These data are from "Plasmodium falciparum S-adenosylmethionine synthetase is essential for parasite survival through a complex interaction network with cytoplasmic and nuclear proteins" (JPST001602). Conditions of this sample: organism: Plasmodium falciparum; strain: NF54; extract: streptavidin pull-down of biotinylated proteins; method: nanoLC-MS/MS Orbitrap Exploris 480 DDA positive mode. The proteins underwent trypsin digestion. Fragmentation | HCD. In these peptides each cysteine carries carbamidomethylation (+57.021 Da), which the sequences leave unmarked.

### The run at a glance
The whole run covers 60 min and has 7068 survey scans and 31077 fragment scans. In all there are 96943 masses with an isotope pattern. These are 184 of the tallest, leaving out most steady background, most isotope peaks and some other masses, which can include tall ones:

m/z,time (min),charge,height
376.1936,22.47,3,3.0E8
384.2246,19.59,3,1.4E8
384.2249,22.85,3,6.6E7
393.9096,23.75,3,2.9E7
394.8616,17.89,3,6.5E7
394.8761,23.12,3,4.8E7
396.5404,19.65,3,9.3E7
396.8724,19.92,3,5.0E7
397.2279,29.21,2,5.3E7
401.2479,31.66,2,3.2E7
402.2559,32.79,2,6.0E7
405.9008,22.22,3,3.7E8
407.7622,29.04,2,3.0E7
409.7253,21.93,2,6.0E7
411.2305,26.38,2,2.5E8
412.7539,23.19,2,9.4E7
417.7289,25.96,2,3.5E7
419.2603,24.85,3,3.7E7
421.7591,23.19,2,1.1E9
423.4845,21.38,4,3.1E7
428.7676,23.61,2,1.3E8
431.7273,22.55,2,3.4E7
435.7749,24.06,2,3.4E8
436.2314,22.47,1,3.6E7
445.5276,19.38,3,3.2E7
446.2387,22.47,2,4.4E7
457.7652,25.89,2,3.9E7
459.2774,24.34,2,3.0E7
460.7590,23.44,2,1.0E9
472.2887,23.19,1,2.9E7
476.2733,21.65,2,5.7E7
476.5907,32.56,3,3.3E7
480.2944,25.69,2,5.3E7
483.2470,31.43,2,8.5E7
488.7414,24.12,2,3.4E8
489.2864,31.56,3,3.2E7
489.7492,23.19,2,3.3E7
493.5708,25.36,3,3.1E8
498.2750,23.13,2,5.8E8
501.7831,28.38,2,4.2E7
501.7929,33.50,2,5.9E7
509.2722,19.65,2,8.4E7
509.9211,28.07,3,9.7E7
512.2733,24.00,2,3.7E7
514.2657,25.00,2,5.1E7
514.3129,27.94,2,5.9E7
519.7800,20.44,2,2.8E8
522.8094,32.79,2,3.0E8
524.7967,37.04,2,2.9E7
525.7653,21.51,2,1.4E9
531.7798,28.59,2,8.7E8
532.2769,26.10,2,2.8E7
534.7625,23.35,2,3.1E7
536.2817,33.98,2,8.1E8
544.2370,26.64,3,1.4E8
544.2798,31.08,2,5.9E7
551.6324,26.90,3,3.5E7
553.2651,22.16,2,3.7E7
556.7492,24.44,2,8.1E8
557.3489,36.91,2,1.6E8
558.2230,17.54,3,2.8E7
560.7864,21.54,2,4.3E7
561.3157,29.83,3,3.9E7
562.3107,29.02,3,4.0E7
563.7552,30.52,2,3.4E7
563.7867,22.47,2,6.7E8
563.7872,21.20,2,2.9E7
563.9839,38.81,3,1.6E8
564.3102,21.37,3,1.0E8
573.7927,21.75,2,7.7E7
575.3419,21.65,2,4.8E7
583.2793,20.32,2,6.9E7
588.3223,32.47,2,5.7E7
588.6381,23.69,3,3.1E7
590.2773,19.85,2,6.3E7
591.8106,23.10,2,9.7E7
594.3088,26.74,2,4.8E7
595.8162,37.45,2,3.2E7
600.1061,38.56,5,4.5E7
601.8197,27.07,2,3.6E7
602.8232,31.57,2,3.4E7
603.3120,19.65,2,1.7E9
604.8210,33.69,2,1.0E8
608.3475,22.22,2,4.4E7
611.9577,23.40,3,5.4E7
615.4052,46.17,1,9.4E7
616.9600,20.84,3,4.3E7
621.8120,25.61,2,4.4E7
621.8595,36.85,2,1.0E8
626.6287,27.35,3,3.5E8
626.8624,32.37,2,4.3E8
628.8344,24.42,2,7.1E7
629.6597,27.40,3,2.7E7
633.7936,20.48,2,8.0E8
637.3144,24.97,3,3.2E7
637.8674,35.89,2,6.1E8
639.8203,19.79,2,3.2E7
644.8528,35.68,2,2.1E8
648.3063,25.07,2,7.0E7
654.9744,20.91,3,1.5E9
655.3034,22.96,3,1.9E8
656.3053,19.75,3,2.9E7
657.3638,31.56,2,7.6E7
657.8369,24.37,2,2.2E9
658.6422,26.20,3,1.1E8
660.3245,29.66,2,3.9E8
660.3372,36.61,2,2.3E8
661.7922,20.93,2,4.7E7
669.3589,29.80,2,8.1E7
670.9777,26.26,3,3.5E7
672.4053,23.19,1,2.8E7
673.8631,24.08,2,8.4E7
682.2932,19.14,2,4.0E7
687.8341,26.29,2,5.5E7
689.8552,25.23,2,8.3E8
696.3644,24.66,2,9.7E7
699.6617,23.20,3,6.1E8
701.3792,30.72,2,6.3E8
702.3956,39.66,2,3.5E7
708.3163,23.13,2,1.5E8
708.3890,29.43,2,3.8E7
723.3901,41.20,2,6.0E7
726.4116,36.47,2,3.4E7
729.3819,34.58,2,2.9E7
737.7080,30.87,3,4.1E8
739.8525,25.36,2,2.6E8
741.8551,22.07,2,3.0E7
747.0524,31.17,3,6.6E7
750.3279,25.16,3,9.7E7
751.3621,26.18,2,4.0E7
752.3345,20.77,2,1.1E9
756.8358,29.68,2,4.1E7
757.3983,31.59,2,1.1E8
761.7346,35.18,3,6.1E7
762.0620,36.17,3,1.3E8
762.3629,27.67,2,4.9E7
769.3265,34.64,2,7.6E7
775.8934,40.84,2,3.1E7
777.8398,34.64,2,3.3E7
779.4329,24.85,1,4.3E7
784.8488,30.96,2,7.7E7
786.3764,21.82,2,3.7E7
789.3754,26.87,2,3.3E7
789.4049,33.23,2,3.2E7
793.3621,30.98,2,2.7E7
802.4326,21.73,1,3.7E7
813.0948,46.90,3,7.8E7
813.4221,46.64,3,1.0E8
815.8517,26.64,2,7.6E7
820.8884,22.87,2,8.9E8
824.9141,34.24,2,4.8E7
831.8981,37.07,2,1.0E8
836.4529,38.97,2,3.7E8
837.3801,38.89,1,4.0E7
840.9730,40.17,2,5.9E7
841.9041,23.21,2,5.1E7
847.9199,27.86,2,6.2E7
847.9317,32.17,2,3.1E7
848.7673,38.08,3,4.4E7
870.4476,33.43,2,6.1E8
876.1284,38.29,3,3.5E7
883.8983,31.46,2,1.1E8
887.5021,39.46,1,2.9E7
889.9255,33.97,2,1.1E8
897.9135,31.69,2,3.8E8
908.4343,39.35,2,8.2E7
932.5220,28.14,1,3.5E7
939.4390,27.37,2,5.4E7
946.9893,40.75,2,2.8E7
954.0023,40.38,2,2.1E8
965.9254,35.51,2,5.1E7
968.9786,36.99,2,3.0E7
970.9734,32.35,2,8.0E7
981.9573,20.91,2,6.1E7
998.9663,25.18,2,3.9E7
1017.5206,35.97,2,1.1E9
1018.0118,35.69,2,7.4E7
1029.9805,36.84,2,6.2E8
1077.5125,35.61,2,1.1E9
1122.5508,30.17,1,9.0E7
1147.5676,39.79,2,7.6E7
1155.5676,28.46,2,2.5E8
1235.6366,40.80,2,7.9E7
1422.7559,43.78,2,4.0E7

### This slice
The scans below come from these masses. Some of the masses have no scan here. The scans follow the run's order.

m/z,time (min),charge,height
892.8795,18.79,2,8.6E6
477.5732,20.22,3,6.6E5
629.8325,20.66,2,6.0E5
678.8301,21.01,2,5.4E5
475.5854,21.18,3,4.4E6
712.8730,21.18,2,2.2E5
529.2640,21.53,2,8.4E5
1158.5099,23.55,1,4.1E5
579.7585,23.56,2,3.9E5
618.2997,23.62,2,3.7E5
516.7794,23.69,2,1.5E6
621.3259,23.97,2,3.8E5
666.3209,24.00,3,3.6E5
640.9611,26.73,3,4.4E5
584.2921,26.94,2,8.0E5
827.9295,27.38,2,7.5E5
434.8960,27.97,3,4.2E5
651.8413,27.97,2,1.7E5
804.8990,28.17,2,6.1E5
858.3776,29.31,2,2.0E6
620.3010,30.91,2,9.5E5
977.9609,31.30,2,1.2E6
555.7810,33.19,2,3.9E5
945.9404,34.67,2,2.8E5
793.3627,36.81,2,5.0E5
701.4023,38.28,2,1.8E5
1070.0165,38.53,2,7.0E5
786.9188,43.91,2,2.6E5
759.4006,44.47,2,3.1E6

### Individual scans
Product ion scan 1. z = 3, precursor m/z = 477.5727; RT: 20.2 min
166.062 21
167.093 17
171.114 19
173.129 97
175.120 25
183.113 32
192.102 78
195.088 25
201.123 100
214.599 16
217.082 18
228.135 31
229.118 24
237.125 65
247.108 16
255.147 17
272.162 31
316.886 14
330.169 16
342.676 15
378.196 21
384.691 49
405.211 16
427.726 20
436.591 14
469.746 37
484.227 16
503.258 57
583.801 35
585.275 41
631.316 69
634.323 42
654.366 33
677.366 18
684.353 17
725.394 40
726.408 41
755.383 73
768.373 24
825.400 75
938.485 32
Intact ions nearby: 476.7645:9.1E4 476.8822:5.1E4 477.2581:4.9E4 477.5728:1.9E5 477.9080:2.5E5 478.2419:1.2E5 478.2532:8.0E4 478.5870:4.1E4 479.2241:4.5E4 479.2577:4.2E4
Possible peptides:
1. YTDILGHQGSSPR (0.99)
Fragment ions: 175.120 is y1+; 503.258 is y5+; 631.316 is y6+; 768.373 is y7+; 384.691 is y7++; 825.400 is y8+; 938.485 is y9+; 469.746 is y9++; 583.801 is y11++; 634.323 is y12++; 255.147 is y2-NH3+; 247.108 is b2-H2O+; 237.125 is a2+; 330.169 is internal TDI

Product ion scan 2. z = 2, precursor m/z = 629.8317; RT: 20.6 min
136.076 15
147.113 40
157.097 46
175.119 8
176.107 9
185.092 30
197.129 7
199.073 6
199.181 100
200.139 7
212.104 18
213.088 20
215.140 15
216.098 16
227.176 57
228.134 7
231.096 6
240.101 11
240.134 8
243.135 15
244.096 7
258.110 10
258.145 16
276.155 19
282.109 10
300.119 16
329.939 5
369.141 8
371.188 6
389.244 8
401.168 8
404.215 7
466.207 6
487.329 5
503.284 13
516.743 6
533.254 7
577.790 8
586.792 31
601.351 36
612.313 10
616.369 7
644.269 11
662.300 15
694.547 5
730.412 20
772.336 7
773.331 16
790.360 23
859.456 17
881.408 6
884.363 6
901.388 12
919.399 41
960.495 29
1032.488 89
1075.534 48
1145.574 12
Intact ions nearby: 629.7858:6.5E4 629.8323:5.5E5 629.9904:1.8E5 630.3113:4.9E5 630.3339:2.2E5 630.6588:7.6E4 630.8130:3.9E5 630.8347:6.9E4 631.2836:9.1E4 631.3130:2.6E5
Possible peptides:
1. IILEQEEQEK (0.99)
Fragment ions: 147.113 is y1+; 276.155 is y2+; 404.215 is y3+; 533.254 is y4+; 662.300 is y5+; 790.360 is y6+; 919.399 is y7+; 1032.488 is y8+; 516.743 is y8++; 1145.574 is y9+; 227.176 is b2+; 258.145 is y2-H2O+; 773.331 is y6-NH3+; 901.388 is y7-H2O+; 199.181 is a2+; 215.140 is internal LE-CO; 243.135 is internal LE; 258.110 is internal EQ
Probable second peptide in the scan: SPDTENLNLEK (2+), giving 185.092 is b2+; 300.119 is b3+; 401.168 is b4+; 503.284 is y4+; 616.369 is y5+; 730.412 is y6+; 859.456 is y7+; 960.495 is y8+; 1075.534 is y9+

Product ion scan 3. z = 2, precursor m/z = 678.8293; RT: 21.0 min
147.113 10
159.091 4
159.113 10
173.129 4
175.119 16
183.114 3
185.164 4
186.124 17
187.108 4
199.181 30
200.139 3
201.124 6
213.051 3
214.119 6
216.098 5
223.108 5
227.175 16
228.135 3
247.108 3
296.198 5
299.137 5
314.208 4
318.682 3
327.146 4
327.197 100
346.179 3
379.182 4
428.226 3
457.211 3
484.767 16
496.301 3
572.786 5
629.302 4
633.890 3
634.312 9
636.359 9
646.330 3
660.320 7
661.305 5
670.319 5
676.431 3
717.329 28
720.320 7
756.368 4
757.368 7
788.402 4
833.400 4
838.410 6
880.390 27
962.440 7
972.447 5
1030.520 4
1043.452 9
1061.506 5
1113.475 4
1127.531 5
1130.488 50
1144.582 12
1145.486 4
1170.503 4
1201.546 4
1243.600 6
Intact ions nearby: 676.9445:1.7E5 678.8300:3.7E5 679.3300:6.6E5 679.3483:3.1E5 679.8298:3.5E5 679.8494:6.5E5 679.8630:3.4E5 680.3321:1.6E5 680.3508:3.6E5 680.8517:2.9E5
Possible peptides:
1. ILSYYGNQNER (0.90)
Fragment ions: 175.119 is y1+; 717.329 is y6+; 880.390 is y7+; 1043.452 is y8+; 1130.488 is y9+; 227.175 is b2+; 314.208 is b3+; 296.198 is b3-H2O+; 199.181 is a2+; 670.319 is prec-NH3++
Probable second peptide in the scan: IHSGSFQSQVELSNDQEK (3+), giving 147.113 is y1+; 629.302 is b6+; 720.320 is y6+; 757.368 is b7+; 833.400 is y7+; 962.440 is y8+; 972.447 is b9+; 1061.506 is y9+

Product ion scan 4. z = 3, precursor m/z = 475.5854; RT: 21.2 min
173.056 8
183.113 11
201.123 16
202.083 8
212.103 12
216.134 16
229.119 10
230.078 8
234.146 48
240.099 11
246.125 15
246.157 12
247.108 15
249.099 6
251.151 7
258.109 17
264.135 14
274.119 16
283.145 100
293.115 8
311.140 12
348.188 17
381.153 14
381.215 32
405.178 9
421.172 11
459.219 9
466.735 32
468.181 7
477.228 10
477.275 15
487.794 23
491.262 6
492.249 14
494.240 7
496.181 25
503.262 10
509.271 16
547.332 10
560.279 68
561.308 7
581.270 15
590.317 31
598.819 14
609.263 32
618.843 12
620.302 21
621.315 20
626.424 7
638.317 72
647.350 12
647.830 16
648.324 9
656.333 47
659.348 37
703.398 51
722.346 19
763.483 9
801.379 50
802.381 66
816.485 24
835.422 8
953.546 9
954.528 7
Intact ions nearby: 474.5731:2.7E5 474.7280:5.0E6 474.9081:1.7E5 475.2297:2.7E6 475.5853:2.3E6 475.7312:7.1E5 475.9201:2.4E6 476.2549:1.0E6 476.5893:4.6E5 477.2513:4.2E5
Possible peptides:
1. LDNEHIIIENSK (0.99)
Fragment ions: 234.146 is y2+; 348.188 is y3+; 477.228 is y4+; 590.317 is y5+; 703.398 is y6+; 816.485 is y7+; 953.546 is y8+; 477.275 is y8++; 598.819 is y10++; 656.333 is y11++; 229.119 is b2+; 609.263 is b5+; 722.346 is b6+; 835.422 is b7+; 216.134 is y2-H2O+; 459.219 is y4-H2O+; 201.123 is a2+; 581.270 is a5+; 381.153 is internal NEH; 494.240 is internal NEHI; 496.181 is internal DNEH
Probable second peptide in the scan: FYEQFSK (2+), giving 311.140 is b2+; 381.215 is y3+; 509.271 is y4+; 638.317 is y5+; 801.379 is y6+

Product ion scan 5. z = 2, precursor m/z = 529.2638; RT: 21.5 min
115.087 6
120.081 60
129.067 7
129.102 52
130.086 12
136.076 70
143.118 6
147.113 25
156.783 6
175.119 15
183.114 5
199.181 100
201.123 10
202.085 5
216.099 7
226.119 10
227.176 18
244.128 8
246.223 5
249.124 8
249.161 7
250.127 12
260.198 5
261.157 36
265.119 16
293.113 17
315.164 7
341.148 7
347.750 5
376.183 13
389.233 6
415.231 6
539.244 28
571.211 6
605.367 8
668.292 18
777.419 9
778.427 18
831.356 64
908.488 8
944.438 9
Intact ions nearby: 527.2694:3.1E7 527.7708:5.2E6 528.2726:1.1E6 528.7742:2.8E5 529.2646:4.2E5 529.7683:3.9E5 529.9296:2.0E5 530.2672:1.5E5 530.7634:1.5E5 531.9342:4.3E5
Possible peptides:
1. LIYEYDNK (0.99)
Fragment ions: 147.113 is y1+; 261.157 is y2+; 376.183 is y3+; 539.244 is y4+; 668.292 is y5+; 831.356 is y6+; 944.438 is y7+; 227.176 is b2+; 129.102 is y1-H2O+; 130.086 is y1-NH3+; 244.128 is y2-NH3+; 199.181 is a2+; 265.119 is internal YE-CO; 293.113 is internal YE; 136.076 is Imm-Y

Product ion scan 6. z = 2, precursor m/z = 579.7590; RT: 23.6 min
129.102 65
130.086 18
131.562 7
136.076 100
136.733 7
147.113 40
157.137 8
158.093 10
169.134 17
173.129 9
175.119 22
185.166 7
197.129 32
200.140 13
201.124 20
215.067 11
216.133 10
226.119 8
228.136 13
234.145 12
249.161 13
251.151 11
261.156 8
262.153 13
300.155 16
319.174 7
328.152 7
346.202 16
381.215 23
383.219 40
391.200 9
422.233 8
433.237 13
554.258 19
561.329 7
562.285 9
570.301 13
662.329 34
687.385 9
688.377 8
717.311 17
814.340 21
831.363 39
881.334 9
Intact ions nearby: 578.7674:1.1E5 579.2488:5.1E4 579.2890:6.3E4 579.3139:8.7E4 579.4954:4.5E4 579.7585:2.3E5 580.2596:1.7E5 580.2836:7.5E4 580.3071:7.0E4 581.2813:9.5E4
Possible peptides:
1. (+42.01)-GDINYYESR (0.99)
Fragment ions: 175.119 is y1+; 262.153 is y2+; 391.200 is y3+; 554.258 is y4+; 717.311 is y5+; 831.363 is y6+; 215.067 is b2+; 328.152 is b3+; 158.093 is y1-NH3+; 814.340 is y6-NH3+; 300.155 is a3+; 136.076 is Imm-Y

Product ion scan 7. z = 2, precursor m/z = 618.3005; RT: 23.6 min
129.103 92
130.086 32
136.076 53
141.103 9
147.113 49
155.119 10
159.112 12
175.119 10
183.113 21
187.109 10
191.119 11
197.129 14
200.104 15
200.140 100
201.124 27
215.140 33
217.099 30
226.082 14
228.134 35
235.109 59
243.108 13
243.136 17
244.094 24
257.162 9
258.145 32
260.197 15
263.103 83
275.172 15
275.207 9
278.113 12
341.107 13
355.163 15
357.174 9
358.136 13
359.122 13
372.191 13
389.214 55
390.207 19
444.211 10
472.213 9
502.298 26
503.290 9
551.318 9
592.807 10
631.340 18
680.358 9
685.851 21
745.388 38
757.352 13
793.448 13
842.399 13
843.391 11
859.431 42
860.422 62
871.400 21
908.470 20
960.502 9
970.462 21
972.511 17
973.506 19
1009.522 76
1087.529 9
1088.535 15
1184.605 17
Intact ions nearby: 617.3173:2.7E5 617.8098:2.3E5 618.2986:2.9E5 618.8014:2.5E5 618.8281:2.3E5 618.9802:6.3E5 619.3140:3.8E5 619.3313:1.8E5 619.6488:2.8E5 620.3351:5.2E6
Possible peptides:
1. FDIN(+0.98)NEINQK (0.90)
Fragment ions: 147.113 is y1+; 275.172 is y2+; 389.214 is y3+; 502.298 is y4+; 631.340 is y5+; 745.388 is y6+; 860.422 is y7+; 973.506 is y8+; 1088.535 is y9+; 263.103 is b2+; 129.103 is y1-H2O+; 130.086 is y1-NH3+; 257.162 is y2-H2O+; 258.145 is y2-NH3+; 372.191 is y3-NH3+; 842.399 is y7-H2O+; 843.391 is y7-NH3+; 235.109 is a2+; 341.107 is internal N(+0.98)NE-H2O; 359.122 is internal N(+0.98)NE

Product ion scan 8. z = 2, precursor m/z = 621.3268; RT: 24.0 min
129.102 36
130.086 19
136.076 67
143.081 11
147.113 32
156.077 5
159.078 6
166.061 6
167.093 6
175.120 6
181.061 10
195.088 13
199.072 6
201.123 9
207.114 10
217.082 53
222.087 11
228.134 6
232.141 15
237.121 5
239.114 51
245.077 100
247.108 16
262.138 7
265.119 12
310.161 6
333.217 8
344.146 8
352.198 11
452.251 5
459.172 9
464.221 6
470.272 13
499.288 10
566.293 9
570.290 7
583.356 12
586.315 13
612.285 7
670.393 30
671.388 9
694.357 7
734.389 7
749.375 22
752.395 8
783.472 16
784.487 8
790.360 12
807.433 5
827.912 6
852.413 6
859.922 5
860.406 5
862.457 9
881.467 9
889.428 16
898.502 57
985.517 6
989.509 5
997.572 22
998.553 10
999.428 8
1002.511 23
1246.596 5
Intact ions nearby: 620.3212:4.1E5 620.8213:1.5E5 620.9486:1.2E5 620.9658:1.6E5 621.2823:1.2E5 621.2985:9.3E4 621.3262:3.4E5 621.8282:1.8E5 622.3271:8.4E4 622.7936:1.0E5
Possible peptides:
1. DEVDISLHSVK (0.99)
Fragment ions: 147.113 is y1+; 333.217 is y3+; 470.272 is y4+; 583.356 is y5+; 670.393 is y6+; 783.472 is y7+; 898.502 is y8+; 997.572 is y9+; 499.288 is y9++; 245.077 is b2+; 344.146 is b3+; 459.172 is b4+; 129.102 is y1-H2O+; 130.086 is y1-NH3+; 881.467 is y8-NH3+; 217.082 is a2+; 201.123 is internal IS

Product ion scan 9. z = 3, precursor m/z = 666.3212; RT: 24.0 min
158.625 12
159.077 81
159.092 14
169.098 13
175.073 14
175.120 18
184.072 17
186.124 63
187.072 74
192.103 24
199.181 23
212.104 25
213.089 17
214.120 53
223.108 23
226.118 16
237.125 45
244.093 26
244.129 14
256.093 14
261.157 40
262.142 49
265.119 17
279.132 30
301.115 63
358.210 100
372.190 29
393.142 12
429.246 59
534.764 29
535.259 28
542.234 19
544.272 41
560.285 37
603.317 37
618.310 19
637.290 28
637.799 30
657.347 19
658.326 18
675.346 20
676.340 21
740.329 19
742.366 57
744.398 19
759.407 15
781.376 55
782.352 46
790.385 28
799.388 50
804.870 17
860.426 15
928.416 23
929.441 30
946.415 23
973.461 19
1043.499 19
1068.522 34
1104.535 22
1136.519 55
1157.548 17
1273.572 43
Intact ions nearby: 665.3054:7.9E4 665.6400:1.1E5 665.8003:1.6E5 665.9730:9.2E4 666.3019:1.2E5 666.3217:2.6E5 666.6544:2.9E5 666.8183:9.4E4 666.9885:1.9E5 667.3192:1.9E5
Possible peptides:
1. GENVNPLHYNDSIDAPNK (0.99)
Fragment ions: 261.157 is y2+; 358.210 is y3+; 429.246 is y4+; 544.272 is y5+; 657.347 is y6+; 744.398 is y7+; 973.461 is y9+; 1136.519 is y10+; 1273.572 is y11+; 637.290 is y11++; 742.366 is y13++; 799.388 is y14++; 187.072 is b2+; 301.115 is b3+; 244.129 is y2-NH3+; 790.385 is y14-H2O++; 159.077 is a2+; 169.098 is internal AP; 186.124 is internal NV-CO; 212.104 is internal NP; 214.120 is internal NV; 244.093 is internal EN; 393.142 is internal YND

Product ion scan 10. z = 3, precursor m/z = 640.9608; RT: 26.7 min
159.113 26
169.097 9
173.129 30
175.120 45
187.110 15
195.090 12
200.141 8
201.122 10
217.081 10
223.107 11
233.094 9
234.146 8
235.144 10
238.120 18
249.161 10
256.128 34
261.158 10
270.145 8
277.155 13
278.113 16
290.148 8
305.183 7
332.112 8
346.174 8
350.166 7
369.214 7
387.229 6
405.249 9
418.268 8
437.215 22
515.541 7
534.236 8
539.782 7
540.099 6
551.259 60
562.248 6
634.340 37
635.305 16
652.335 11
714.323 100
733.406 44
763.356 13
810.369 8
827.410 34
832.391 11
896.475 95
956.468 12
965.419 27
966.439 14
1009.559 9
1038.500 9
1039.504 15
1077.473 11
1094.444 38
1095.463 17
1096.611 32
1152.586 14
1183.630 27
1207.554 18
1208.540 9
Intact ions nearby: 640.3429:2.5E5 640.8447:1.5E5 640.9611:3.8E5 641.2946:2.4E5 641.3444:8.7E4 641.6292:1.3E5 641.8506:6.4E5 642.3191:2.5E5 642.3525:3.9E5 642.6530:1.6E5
Possible peptides:
1. KYIDDQSDELYNFDR (0.99)
Fragment ions: 175.120 is y1+; 290.148 is y2+; 437.215 is y3+; 551.259 is y4+; 714.323 is y5+; 827.410 is y6+; 405.249 is b3+; 635.305 is b5+; 763.356 is b6+; 965.419 is b8+; 1207.554 is b10+; 534.236 is y4-NH3+; 810.369 is y6-NH3+; 832.391 is b7-H2O+; 332.112 is internal SDE
Probable second peptide in the scan: VSSIYVSEIASK (2+), giving 187.110 is b2+; 234.146 is y2+; 305.183 is y3+; 418.268 is y4+; 634.340 is y6+; 733.406 is y7+; 896.475 is y8+; 1009.559 is y9+; 1183.630 is y11+

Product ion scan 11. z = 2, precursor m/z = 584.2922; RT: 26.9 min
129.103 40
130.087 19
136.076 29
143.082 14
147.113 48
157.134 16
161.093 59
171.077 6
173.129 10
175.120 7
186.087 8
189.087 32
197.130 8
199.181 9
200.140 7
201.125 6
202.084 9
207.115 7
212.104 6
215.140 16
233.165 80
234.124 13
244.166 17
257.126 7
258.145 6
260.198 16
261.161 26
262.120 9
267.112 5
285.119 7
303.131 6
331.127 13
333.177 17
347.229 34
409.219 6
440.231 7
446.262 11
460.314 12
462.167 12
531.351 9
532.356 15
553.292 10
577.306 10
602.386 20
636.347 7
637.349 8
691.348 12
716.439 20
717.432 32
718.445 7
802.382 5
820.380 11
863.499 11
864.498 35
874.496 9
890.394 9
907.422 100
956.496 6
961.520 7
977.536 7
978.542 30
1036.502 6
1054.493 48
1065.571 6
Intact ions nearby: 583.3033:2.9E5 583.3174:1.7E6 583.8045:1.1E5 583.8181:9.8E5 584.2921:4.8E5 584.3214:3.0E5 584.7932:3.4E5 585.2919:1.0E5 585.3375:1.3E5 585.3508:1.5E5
Possible peptides:
1. IFSENMLGEK (0.99)
Fragment ions: 147.113 is y1+; 333.177 is y3+; 446.262 is y4+; 577.306 is y5+; 691.348 is y6+; 820.380 is y7+; 907.422 is y8+; 1054.493 is y9+; 261.161 is b2+; 129.103 is y1-H2O+; 130.087 is y1-NH3+; 258.145 is y2-H2O+; 802.382 is y7-H2O+; 890.394 is y8-NH3+; 233.165 is a2+; 331.127 is internal SEN; 462.167 is internal SENM

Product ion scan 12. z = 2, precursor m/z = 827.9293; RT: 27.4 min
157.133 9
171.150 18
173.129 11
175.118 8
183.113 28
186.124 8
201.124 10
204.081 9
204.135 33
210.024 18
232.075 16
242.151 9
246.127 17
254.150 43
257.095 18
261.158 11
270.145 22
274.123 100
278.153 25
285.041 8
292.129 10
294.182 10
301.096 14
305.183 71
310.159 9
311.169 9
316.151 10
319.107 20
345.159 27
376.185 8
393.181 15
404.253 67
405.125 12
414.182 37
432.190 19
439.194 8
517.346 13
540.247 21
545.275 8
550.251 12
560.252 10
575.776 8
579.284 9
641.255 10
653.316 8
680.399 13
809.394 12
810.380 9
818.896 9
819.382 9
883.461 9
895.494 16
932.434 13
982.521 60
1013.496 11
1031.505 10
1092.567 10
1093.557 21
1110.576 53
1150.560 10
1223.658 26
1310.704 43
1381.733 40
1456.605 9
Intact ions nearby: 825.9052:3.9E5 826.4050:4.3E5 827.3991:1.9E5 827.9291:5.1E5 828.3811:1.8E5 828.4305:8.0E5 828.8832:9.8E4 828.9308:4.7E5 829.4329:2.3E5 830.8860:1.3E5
Possible peptides:
1. LCASLQSNTYIVTGK (0.99)
Fragment ions: 204.135 is y2+; 305.183 is y3+; 404.253 is y4+; 680.399 is y6+; 895.494 is y8+; 982.521 is y9+; 1110.576 is y10+; 1223.658 is y11+; 1310.704 is y12+; 1381.733 is y13+; 274.123 is b2+; 345.159 is b3+; 432.190 is b4+; 545.275 is b5+; 186.124 is y2-H2O+; 1092.567 is y10-H2O+; 1093.557 is y10-NH3+; 414.182 is b4-H2O+; 246.127 is a2+; 173.129 is internal SL-CO; 183.113 is internal SL-H2O; 201.124 is internal SL; 204.081 is internal CA-CO; 232.075 is internal CA; 242.151 is internal LQ; 301.096 is internal CAS-H2O; 319.107 is internal CAS

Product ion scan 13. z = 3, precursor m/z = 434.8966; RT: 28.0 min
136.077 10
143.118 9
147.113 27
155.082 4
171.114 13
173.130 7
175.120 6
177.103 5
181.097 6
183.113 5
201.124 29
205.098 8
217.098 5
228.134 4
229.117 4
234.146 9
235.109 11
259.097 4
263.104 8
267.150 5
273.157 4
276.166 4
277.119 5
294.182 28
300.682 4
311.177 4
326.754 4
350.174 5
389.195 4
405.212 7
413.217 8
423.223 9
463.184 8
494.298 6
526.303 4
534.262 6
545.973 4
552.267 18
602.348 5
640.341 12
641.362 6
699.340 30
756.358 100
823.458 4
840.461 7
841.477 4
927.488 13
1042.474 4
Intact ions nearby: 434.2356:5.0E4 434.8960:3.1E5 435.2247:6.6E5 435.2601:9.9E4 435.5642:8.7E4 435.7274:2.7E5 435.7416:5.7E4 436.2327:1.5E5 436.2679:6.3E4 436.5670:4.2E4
Possible peptides:
1. FDISSINIHEK (0.99)
Fragment ions: 147.113 is y1+; 413.217 is y3+; 526.303 is y4+; 640.341 is y5+; 840.461 is y7+; 927.488 is y8+; 263.104 is b2+; 235.109 is a2+

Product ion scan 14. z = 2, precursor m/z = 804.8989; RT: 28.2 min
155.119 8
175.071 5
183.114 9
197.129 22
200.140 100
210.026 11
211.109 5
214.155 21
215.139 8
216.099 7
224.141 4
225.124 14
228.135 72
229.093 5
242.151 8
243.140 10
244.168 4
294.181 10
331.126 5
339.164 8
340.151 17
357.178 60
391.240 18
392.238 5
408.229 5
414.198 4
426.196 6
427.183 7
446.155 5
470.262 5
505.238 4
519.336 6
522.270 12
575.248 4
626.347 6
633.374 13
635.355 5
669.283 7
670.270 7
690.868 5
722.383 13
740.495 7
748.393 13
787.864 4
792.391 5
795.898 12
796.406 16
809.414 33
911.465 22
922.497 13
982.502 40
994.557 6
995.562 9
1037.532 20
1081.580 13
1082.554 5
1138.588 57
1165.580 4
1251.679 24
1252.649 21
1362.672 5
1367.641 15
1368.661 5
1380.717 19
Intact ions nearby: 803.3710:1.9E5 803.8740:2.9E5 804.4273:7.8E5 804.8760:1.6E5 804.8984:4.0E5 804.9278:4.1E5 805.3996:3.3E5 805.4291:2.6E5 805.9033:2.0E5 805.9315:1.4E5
Possible peptides:
1. QLDSQDISSLNNFK (0.99)
Fragment ions: 294.181 is y2+; 408.229 is y3+; 522.270 is y4+; 635.355 is y5+; 722.383 is y6+; 809.414 is y7+; 922.497 is y8+; 1037.532 is y9+; 1165.580 is y10+; 1367.641 is y12+; 242.151 is b2+; 357.178 is b3+; 505.238 is y4-NH3+; 792.391 is y7-NH3+; 224.141 is b2-H2O+; 225.124 is b2-NH3+; 339.164 is b3-H2O+; 340.151 is b3-NH3+; 426.196 is b4-H2O+; 427.183 is b4-NH3+; 669.283 is b6-H2O+; 670.270 is b6-NH3+; 214.155 is a2+; 795.898 is prec-H2O++; 331.126 is internal DSQ; 446.155 is internal DSQD; 796.406 is prec-H2O++ isotope
Probable second peptide in the scan: NIEIGVAYDNKPFK (2+), giving 228.135 is b2+; 470.262 is b4+; 633.374 is y5+; 911.465 is y7+; 982.502 is y8+; 1138.588 is y10+; 1251.679 is y11+; 1380.717 is y12+

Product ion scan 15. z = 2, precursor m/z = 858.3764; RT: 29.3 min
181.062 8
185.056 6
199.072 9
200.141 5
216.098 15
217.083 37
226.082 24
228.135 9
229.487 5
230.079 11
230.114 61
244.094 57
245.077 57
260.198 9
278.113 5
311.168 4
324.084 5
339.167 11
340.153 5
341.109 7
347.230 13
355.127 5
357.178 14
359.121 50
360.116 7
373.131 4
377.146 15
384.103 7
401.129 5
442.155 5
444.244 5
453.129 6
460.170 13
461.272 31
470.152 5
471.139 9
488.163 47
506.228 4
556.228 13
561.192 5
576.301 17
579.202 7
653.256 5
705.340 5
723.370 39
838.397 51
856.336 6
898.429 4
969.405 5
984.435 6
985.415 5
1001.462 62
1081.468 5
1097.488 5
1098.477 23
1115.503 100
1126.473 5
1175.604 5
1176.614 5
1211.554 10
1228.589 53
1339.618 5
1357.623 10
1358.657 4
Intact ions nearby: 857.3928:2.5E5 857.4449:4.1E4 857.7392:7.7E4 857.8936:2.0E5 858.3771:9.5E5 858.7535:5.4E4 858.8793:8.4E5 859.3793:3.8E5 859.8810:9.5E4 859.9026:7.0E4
Possible peptides:
1. DENELNYDFDNSLK (0.99)
Fragment ions: 260.198 is y2+; 347.230 is y3+; 461.272 is y4+; 576.301 is y5+; 723.370 is y6+; 838.397 is y7+; 1001.462 is y8+; 1115.503 is y9+; 1228.589 is y10+; 1357.623 is y11+; 245.077 is b2+; 359.121 is b3+; 488.163 is b4+; 444.244 is y4-NH3+; 984.435 is y8-NH3+; 1097.488 is y9-H2O+; 1098.477 is y9-NH3+; 1211.554 is y10-NH3+; 1339.618 is y11-H2O+; 341.109 is b3-H2O+; 470.152 is b4-H2O+; 471.139 is b4-NH3+; 217.083 is a2+; 460.170 is a4+; 200.141 is internal LN-CO; 216.098 is internal EN-CO; 226.082 is internal EN-H2O; 228.135 is internal LN; 230.079 is internal DN; 244.094 is internal EN; 278.113 is internal NY; 339.167 is internal NEL-H2O; 357.178 is internal NEL; 377.146 is internal FDN; 506.228 is internal LNYD

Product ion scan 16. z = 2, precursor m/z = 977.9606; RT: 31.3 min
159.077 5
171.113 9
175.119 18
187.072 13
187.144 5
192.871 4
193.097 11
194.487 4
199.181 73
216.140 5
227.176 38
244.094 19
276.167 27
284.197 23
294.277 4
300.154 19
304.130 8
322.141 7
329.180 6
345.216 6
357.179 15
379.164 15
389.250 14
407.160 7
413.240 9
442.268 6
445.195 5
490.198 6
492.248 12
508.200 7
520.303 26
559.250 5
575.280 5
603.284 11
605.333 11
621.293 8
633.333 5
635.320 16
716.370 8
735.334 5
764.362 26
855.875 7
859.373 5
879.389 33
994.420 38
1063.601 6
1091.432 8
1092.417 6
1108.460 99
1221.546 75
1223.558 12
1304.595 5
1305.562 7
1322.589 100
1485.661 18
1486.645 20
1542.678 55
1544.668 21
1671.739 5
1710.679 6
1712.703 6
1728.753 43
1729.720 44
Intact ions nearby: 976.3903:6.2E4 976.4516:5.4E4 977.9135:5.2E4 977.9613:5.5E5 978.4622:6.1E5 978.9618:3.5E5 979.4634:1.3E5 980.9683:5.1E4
Possible peptides:
1. ILGEGYTLNDDEDMITR (0.99)
Fragment ions: 175.119 is y1+; 276.167 is y2+; 389.250 is y3+; 635.320 is y5+; 764.362 is y6+; 879.389 is y7+; 994.420 is y8+; 1108.460 is y9+; 1221.546 is y10+; 1322.589 is y11+; 1485.661 is y12+; 1542.678 is y13+; 1728.753 is y15+; 227.176 is b2+; 284.197 is b3+; 413.240 is b4+; 1091.432 is y9-NH3+; 1305.562 is y11-NH3+; 855.875 is y15-H2O++; 716.370 is b7-H2O+; 199.181 is a2+; 159.077 is internal GE-CO; 171.113 is internal LG; 187.072 is internal GE; 244.094 is internal GEG; 300.154 is internal LGE; 304.130 is internal GYT-H2O; 322.141 is internal GYT; 329.180 is internal TLN; 357.179 is internal LGEG; 407.160 is internal GEGY; 492.248 is internal YTLN

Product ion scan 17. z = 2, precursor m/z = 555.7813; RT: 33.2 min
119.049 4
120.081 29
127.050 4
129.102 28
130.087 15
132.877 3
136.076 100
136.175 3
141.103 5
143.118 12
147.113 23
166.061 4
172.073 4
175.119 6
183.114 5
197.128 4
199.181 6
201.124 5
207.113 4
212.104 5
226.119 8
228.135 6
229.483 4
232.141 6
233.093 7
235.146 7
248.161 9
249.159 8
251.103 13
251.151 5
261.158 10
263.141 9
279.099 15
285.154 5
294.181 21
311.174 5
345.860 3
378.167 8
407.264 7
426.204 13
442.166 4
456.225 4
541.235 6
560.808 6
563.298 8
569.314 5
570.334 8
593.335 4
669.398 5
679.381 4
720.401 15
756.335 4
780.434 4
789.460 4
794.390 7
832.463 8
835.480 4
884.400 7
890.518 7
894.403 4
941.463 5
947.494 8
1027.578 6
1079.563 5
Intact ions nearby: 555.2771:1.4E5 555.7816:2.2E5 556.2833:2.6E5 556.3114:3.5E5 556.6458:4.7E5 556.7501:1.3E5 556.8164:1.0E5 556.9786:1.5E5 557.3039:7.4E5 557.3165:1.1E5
Possible peptides:
1. YDYVYIFK (0.99)
Fragment ions: 147.113 is y1+; 294.181 is y2+; 407.264 is y3+; 570.334 is y4+; 669.398 is y5+; 832.463 is y6+; 947.494 is y7+; 279.099 is b2+; 442.166 is b3+; 541.235 is b4+; 129.102 is y1-H2O+; 130.087 is y1-NH3+; 251.103 is a2+; 235.146 is internal YV-CO; 263.141 is internal YV; 378.167 is internal DYV; 426.204 is internal YVY; 120.081 is Imm-F; 136.076 is Imm-Y

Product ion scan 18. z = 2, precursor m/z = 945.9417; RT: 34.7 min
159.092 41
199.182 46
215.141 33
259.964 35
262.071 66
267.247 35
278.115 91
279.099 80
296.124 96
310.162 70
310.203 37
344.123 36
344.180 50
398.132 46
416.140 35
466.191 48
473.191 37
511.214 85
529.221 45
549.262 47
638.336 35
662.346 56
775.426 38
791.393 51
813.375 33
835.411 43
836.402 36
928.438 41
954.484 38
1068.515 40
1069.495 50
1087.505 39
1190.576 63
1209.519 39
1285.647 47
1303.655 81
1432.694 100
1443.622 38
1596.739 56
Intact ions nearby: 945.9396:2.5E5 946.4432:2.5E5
Possible peptides: no reliable match

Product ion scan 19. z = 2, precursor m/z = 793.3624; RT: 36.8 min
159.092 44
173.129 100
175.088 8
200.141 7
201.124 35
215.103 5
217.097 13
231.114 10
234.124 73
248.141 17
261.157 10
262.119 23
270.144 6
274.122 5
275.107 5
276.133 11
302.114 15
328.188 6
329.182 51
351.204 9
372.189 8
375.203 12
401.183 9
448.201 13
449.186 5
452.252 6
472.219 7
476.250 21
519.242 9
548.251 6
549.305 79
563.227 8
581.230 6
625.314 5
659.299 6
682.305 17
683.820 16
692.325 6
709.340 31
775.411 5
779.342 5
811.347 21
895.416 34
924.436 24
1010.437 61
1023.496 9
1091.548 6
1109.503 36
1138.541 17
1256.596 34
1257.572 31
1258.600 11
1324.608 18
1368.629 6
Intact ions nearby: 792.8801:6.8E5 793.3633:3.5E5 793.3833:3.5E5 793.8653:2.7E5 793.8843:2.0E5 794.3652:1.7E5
Possible peptides:
1. NFWDVIEYEENK (0.99)
Fragment ions: 261.157 is y2+; 519.242 is y4+; 682.305 is y5+; 811.347 is y6+; 924.436 is y7+; 1023.496 is y8+; 1138.541 is y9+; 1324.608 is y10+; 262.119 is b2+; 448.201 is b3+; 563.227 is b4+; 372.189 is y3-H2O+; 234.124 is a2+; 328.188 is internal DVI; 401.183 is internal WDV; 449.186 is internal FWD; 548.251 is internal FWDV; 159.092 is Imm-W
Probable second peptide in the scan: SIQFVDWCPTGFK (2+), giving 201.124 is b2+; 329.182 is b3+; 351.204 is y3+; 452.252 is y4+; 476.250 is b4+; 549.305 is y5+; 709.340 is y6+; 895.416 is y7+; 1010.437 is y8+

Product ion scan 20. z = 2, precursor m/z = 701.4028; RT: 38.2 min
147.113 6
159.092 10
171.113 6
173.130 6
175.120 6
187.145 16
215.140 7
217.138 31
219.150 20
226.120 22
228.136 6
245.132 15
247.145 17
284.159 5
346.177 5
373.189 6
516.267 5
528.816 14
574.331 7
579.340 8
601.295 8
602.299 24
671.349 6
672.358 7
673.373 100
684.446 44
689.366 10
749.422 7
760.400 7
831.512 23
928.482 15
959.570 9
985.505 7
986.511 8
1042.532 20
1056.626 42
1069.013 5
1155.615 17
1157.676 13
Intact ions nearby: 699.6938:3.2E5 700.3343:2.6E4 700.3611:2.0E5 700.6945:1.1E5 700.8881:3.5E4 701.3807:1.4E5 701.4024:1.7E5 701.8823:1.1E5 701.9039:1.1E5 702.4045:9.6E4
Possible peptides:
1. MITPQFPLVVTR (0.99)
Fragment ions: 175.120 is y1+; 684.446 is y6+; 831.512 is y7+; 959.570 is y8+; 1056.626 is y9+; 528.816 is y9++; 1157.676 is y10+; 579.340 is y10++; 245.132 is b2+; 346.177 is b3+; 217.138 is a2+; 373.189 is internal PQF
Probable second peptide in the scan: FVLGGPAADAGLTGR (2+), giving 247.145 is b2+; 574.331 is y6+; 760.400 is y8+; 928.482 is y10+; 985.505 is y11+; 1042.532 is y12+; 1155.615 is y13+

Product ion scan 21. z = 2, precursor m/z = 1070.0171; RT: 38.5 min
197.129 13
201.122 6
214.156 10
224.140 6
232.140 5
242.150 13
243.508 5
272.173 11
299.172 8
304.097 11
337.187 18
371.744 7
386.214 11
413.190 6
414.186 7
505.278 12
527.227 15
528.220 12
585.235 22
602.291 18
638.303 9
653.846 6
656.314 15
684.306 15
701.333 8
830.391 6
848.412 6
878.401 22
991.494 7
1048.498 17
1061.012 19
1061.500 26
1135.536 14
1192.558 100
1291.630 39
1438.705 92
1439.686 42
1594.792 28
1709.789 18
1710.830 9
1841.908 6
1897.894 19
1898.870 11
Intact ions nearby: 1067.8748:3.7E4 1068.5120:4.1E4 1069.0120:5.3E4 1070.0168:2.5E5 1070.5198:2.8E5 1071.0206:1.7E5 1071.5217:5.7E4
Possible peptides: no reliable match

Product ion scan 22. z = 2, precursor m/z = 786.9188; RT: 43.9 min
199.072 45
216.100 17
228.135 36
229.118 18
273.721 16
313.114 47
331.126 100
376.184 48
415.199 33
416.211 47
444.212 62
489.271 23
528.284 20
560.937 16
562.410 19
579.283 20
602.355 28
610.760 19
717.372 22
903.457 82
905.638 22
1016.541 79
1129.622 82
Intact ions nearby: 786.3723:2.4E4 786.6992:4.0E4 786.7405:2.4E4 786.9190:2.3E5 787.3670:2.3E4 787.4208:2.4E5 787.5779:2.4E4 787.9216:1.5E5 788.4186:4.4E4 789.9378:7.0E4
Possible peptides:
1. DTNIILWDIINDK (0.99)
Fragment ions: 376.184 is y3+; 489.271 is y4+; 602.355 is y5+; 717.372 is y6+; 903.457 is y7+; 1016.541 is y8+; 1129.622 is y9+; 331.126 is b3+; 444.212 is b4+; 199.072 is b2-H2O+; 313.114 is b3-H2O+; 216.100 is internal TN; 228.135 is internal NI; 229.118 is internal DI; 415.199 is internal LWD; 528.284 is internal ILWD

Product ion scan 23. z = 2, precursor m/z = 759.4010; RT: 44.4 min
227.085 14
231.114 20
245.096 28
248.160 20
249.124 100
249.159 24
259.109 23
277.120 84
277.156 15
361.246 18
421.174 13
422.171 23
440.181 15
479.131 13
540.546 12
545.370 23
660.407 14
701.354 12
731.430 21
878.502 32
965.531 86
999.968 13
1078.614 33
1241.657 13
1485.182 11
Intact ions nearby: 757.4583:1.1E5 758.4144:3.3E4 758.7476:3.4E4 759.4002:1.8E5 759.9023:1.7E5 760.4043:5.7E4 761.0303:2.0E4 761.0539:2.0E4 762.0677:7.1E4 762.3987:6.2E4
Possible peptides:
1. EFYLSFADALLTK (0.99)
Fragment ions: 248.160 is y2+; 361.246 is y3+; 545.370 is y5+; 731.430 is y7+; 878.502 is y8+; 965.531 is y9+; 1078.614 is y10+; 1241.657 is y11+; 277.120 is b2+; 440.181 is b3+; 259.109 is b2-H2O+; 422.171 is b3-H2O+; 249.124 is a2+; 249.159 is internal YL-CO; 277.156 is internal YL; 421.174 is internal SFAD

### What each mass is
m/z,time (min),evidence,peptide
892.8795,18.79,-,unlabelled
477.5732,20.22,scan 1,YTDILGHQGSSPR
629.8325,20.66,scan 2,IILEQEEQEK
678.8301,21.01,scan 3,ILSYYGNQNER
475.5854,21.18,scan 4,LDNEHIIIENSK
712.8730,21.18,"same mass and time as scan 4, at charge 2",LDNEHIIIENSK
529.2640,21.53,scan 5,LIYEYDNK
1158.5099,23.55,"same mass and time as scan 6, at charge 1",(+42.01)-GDINYYESR
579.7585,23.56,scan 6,(+42.01)-GDINYYESR
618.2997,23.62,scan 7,FDIN(+0.98)NEINQK
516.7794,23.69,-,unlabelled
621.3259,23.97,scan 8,DEVDISLHSVK
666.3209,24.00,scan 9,GENVNPLHYNDSIDAPNK
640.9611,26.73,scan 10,KYIDDQSDELYNFDR
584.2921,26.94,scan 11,IFSENMLGEK
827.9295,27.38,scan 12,LCASLQSNTYIVTGK
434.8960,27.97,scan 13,FDISSINIHEK
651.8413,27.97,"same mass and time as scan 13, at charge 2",FDISSINIHEK
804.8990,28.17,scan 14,QLDSQDISSLNNFK
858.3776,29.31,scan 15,DENELNYDFDNSLK
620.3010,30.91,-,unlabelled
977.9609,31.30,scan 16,ILGEGYTLNDDEDMITR
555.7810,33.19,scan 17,YDYVYIFK
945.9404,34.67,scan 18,unlabelled
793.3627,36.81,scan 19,NFWDVIEYEENK
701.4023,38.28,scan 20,MITPQFPLVVTR
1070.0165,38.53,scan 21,unlabelled
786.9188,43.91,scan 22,DTNIILWDIINDK
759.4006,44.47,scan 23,EFYLSFADALLTK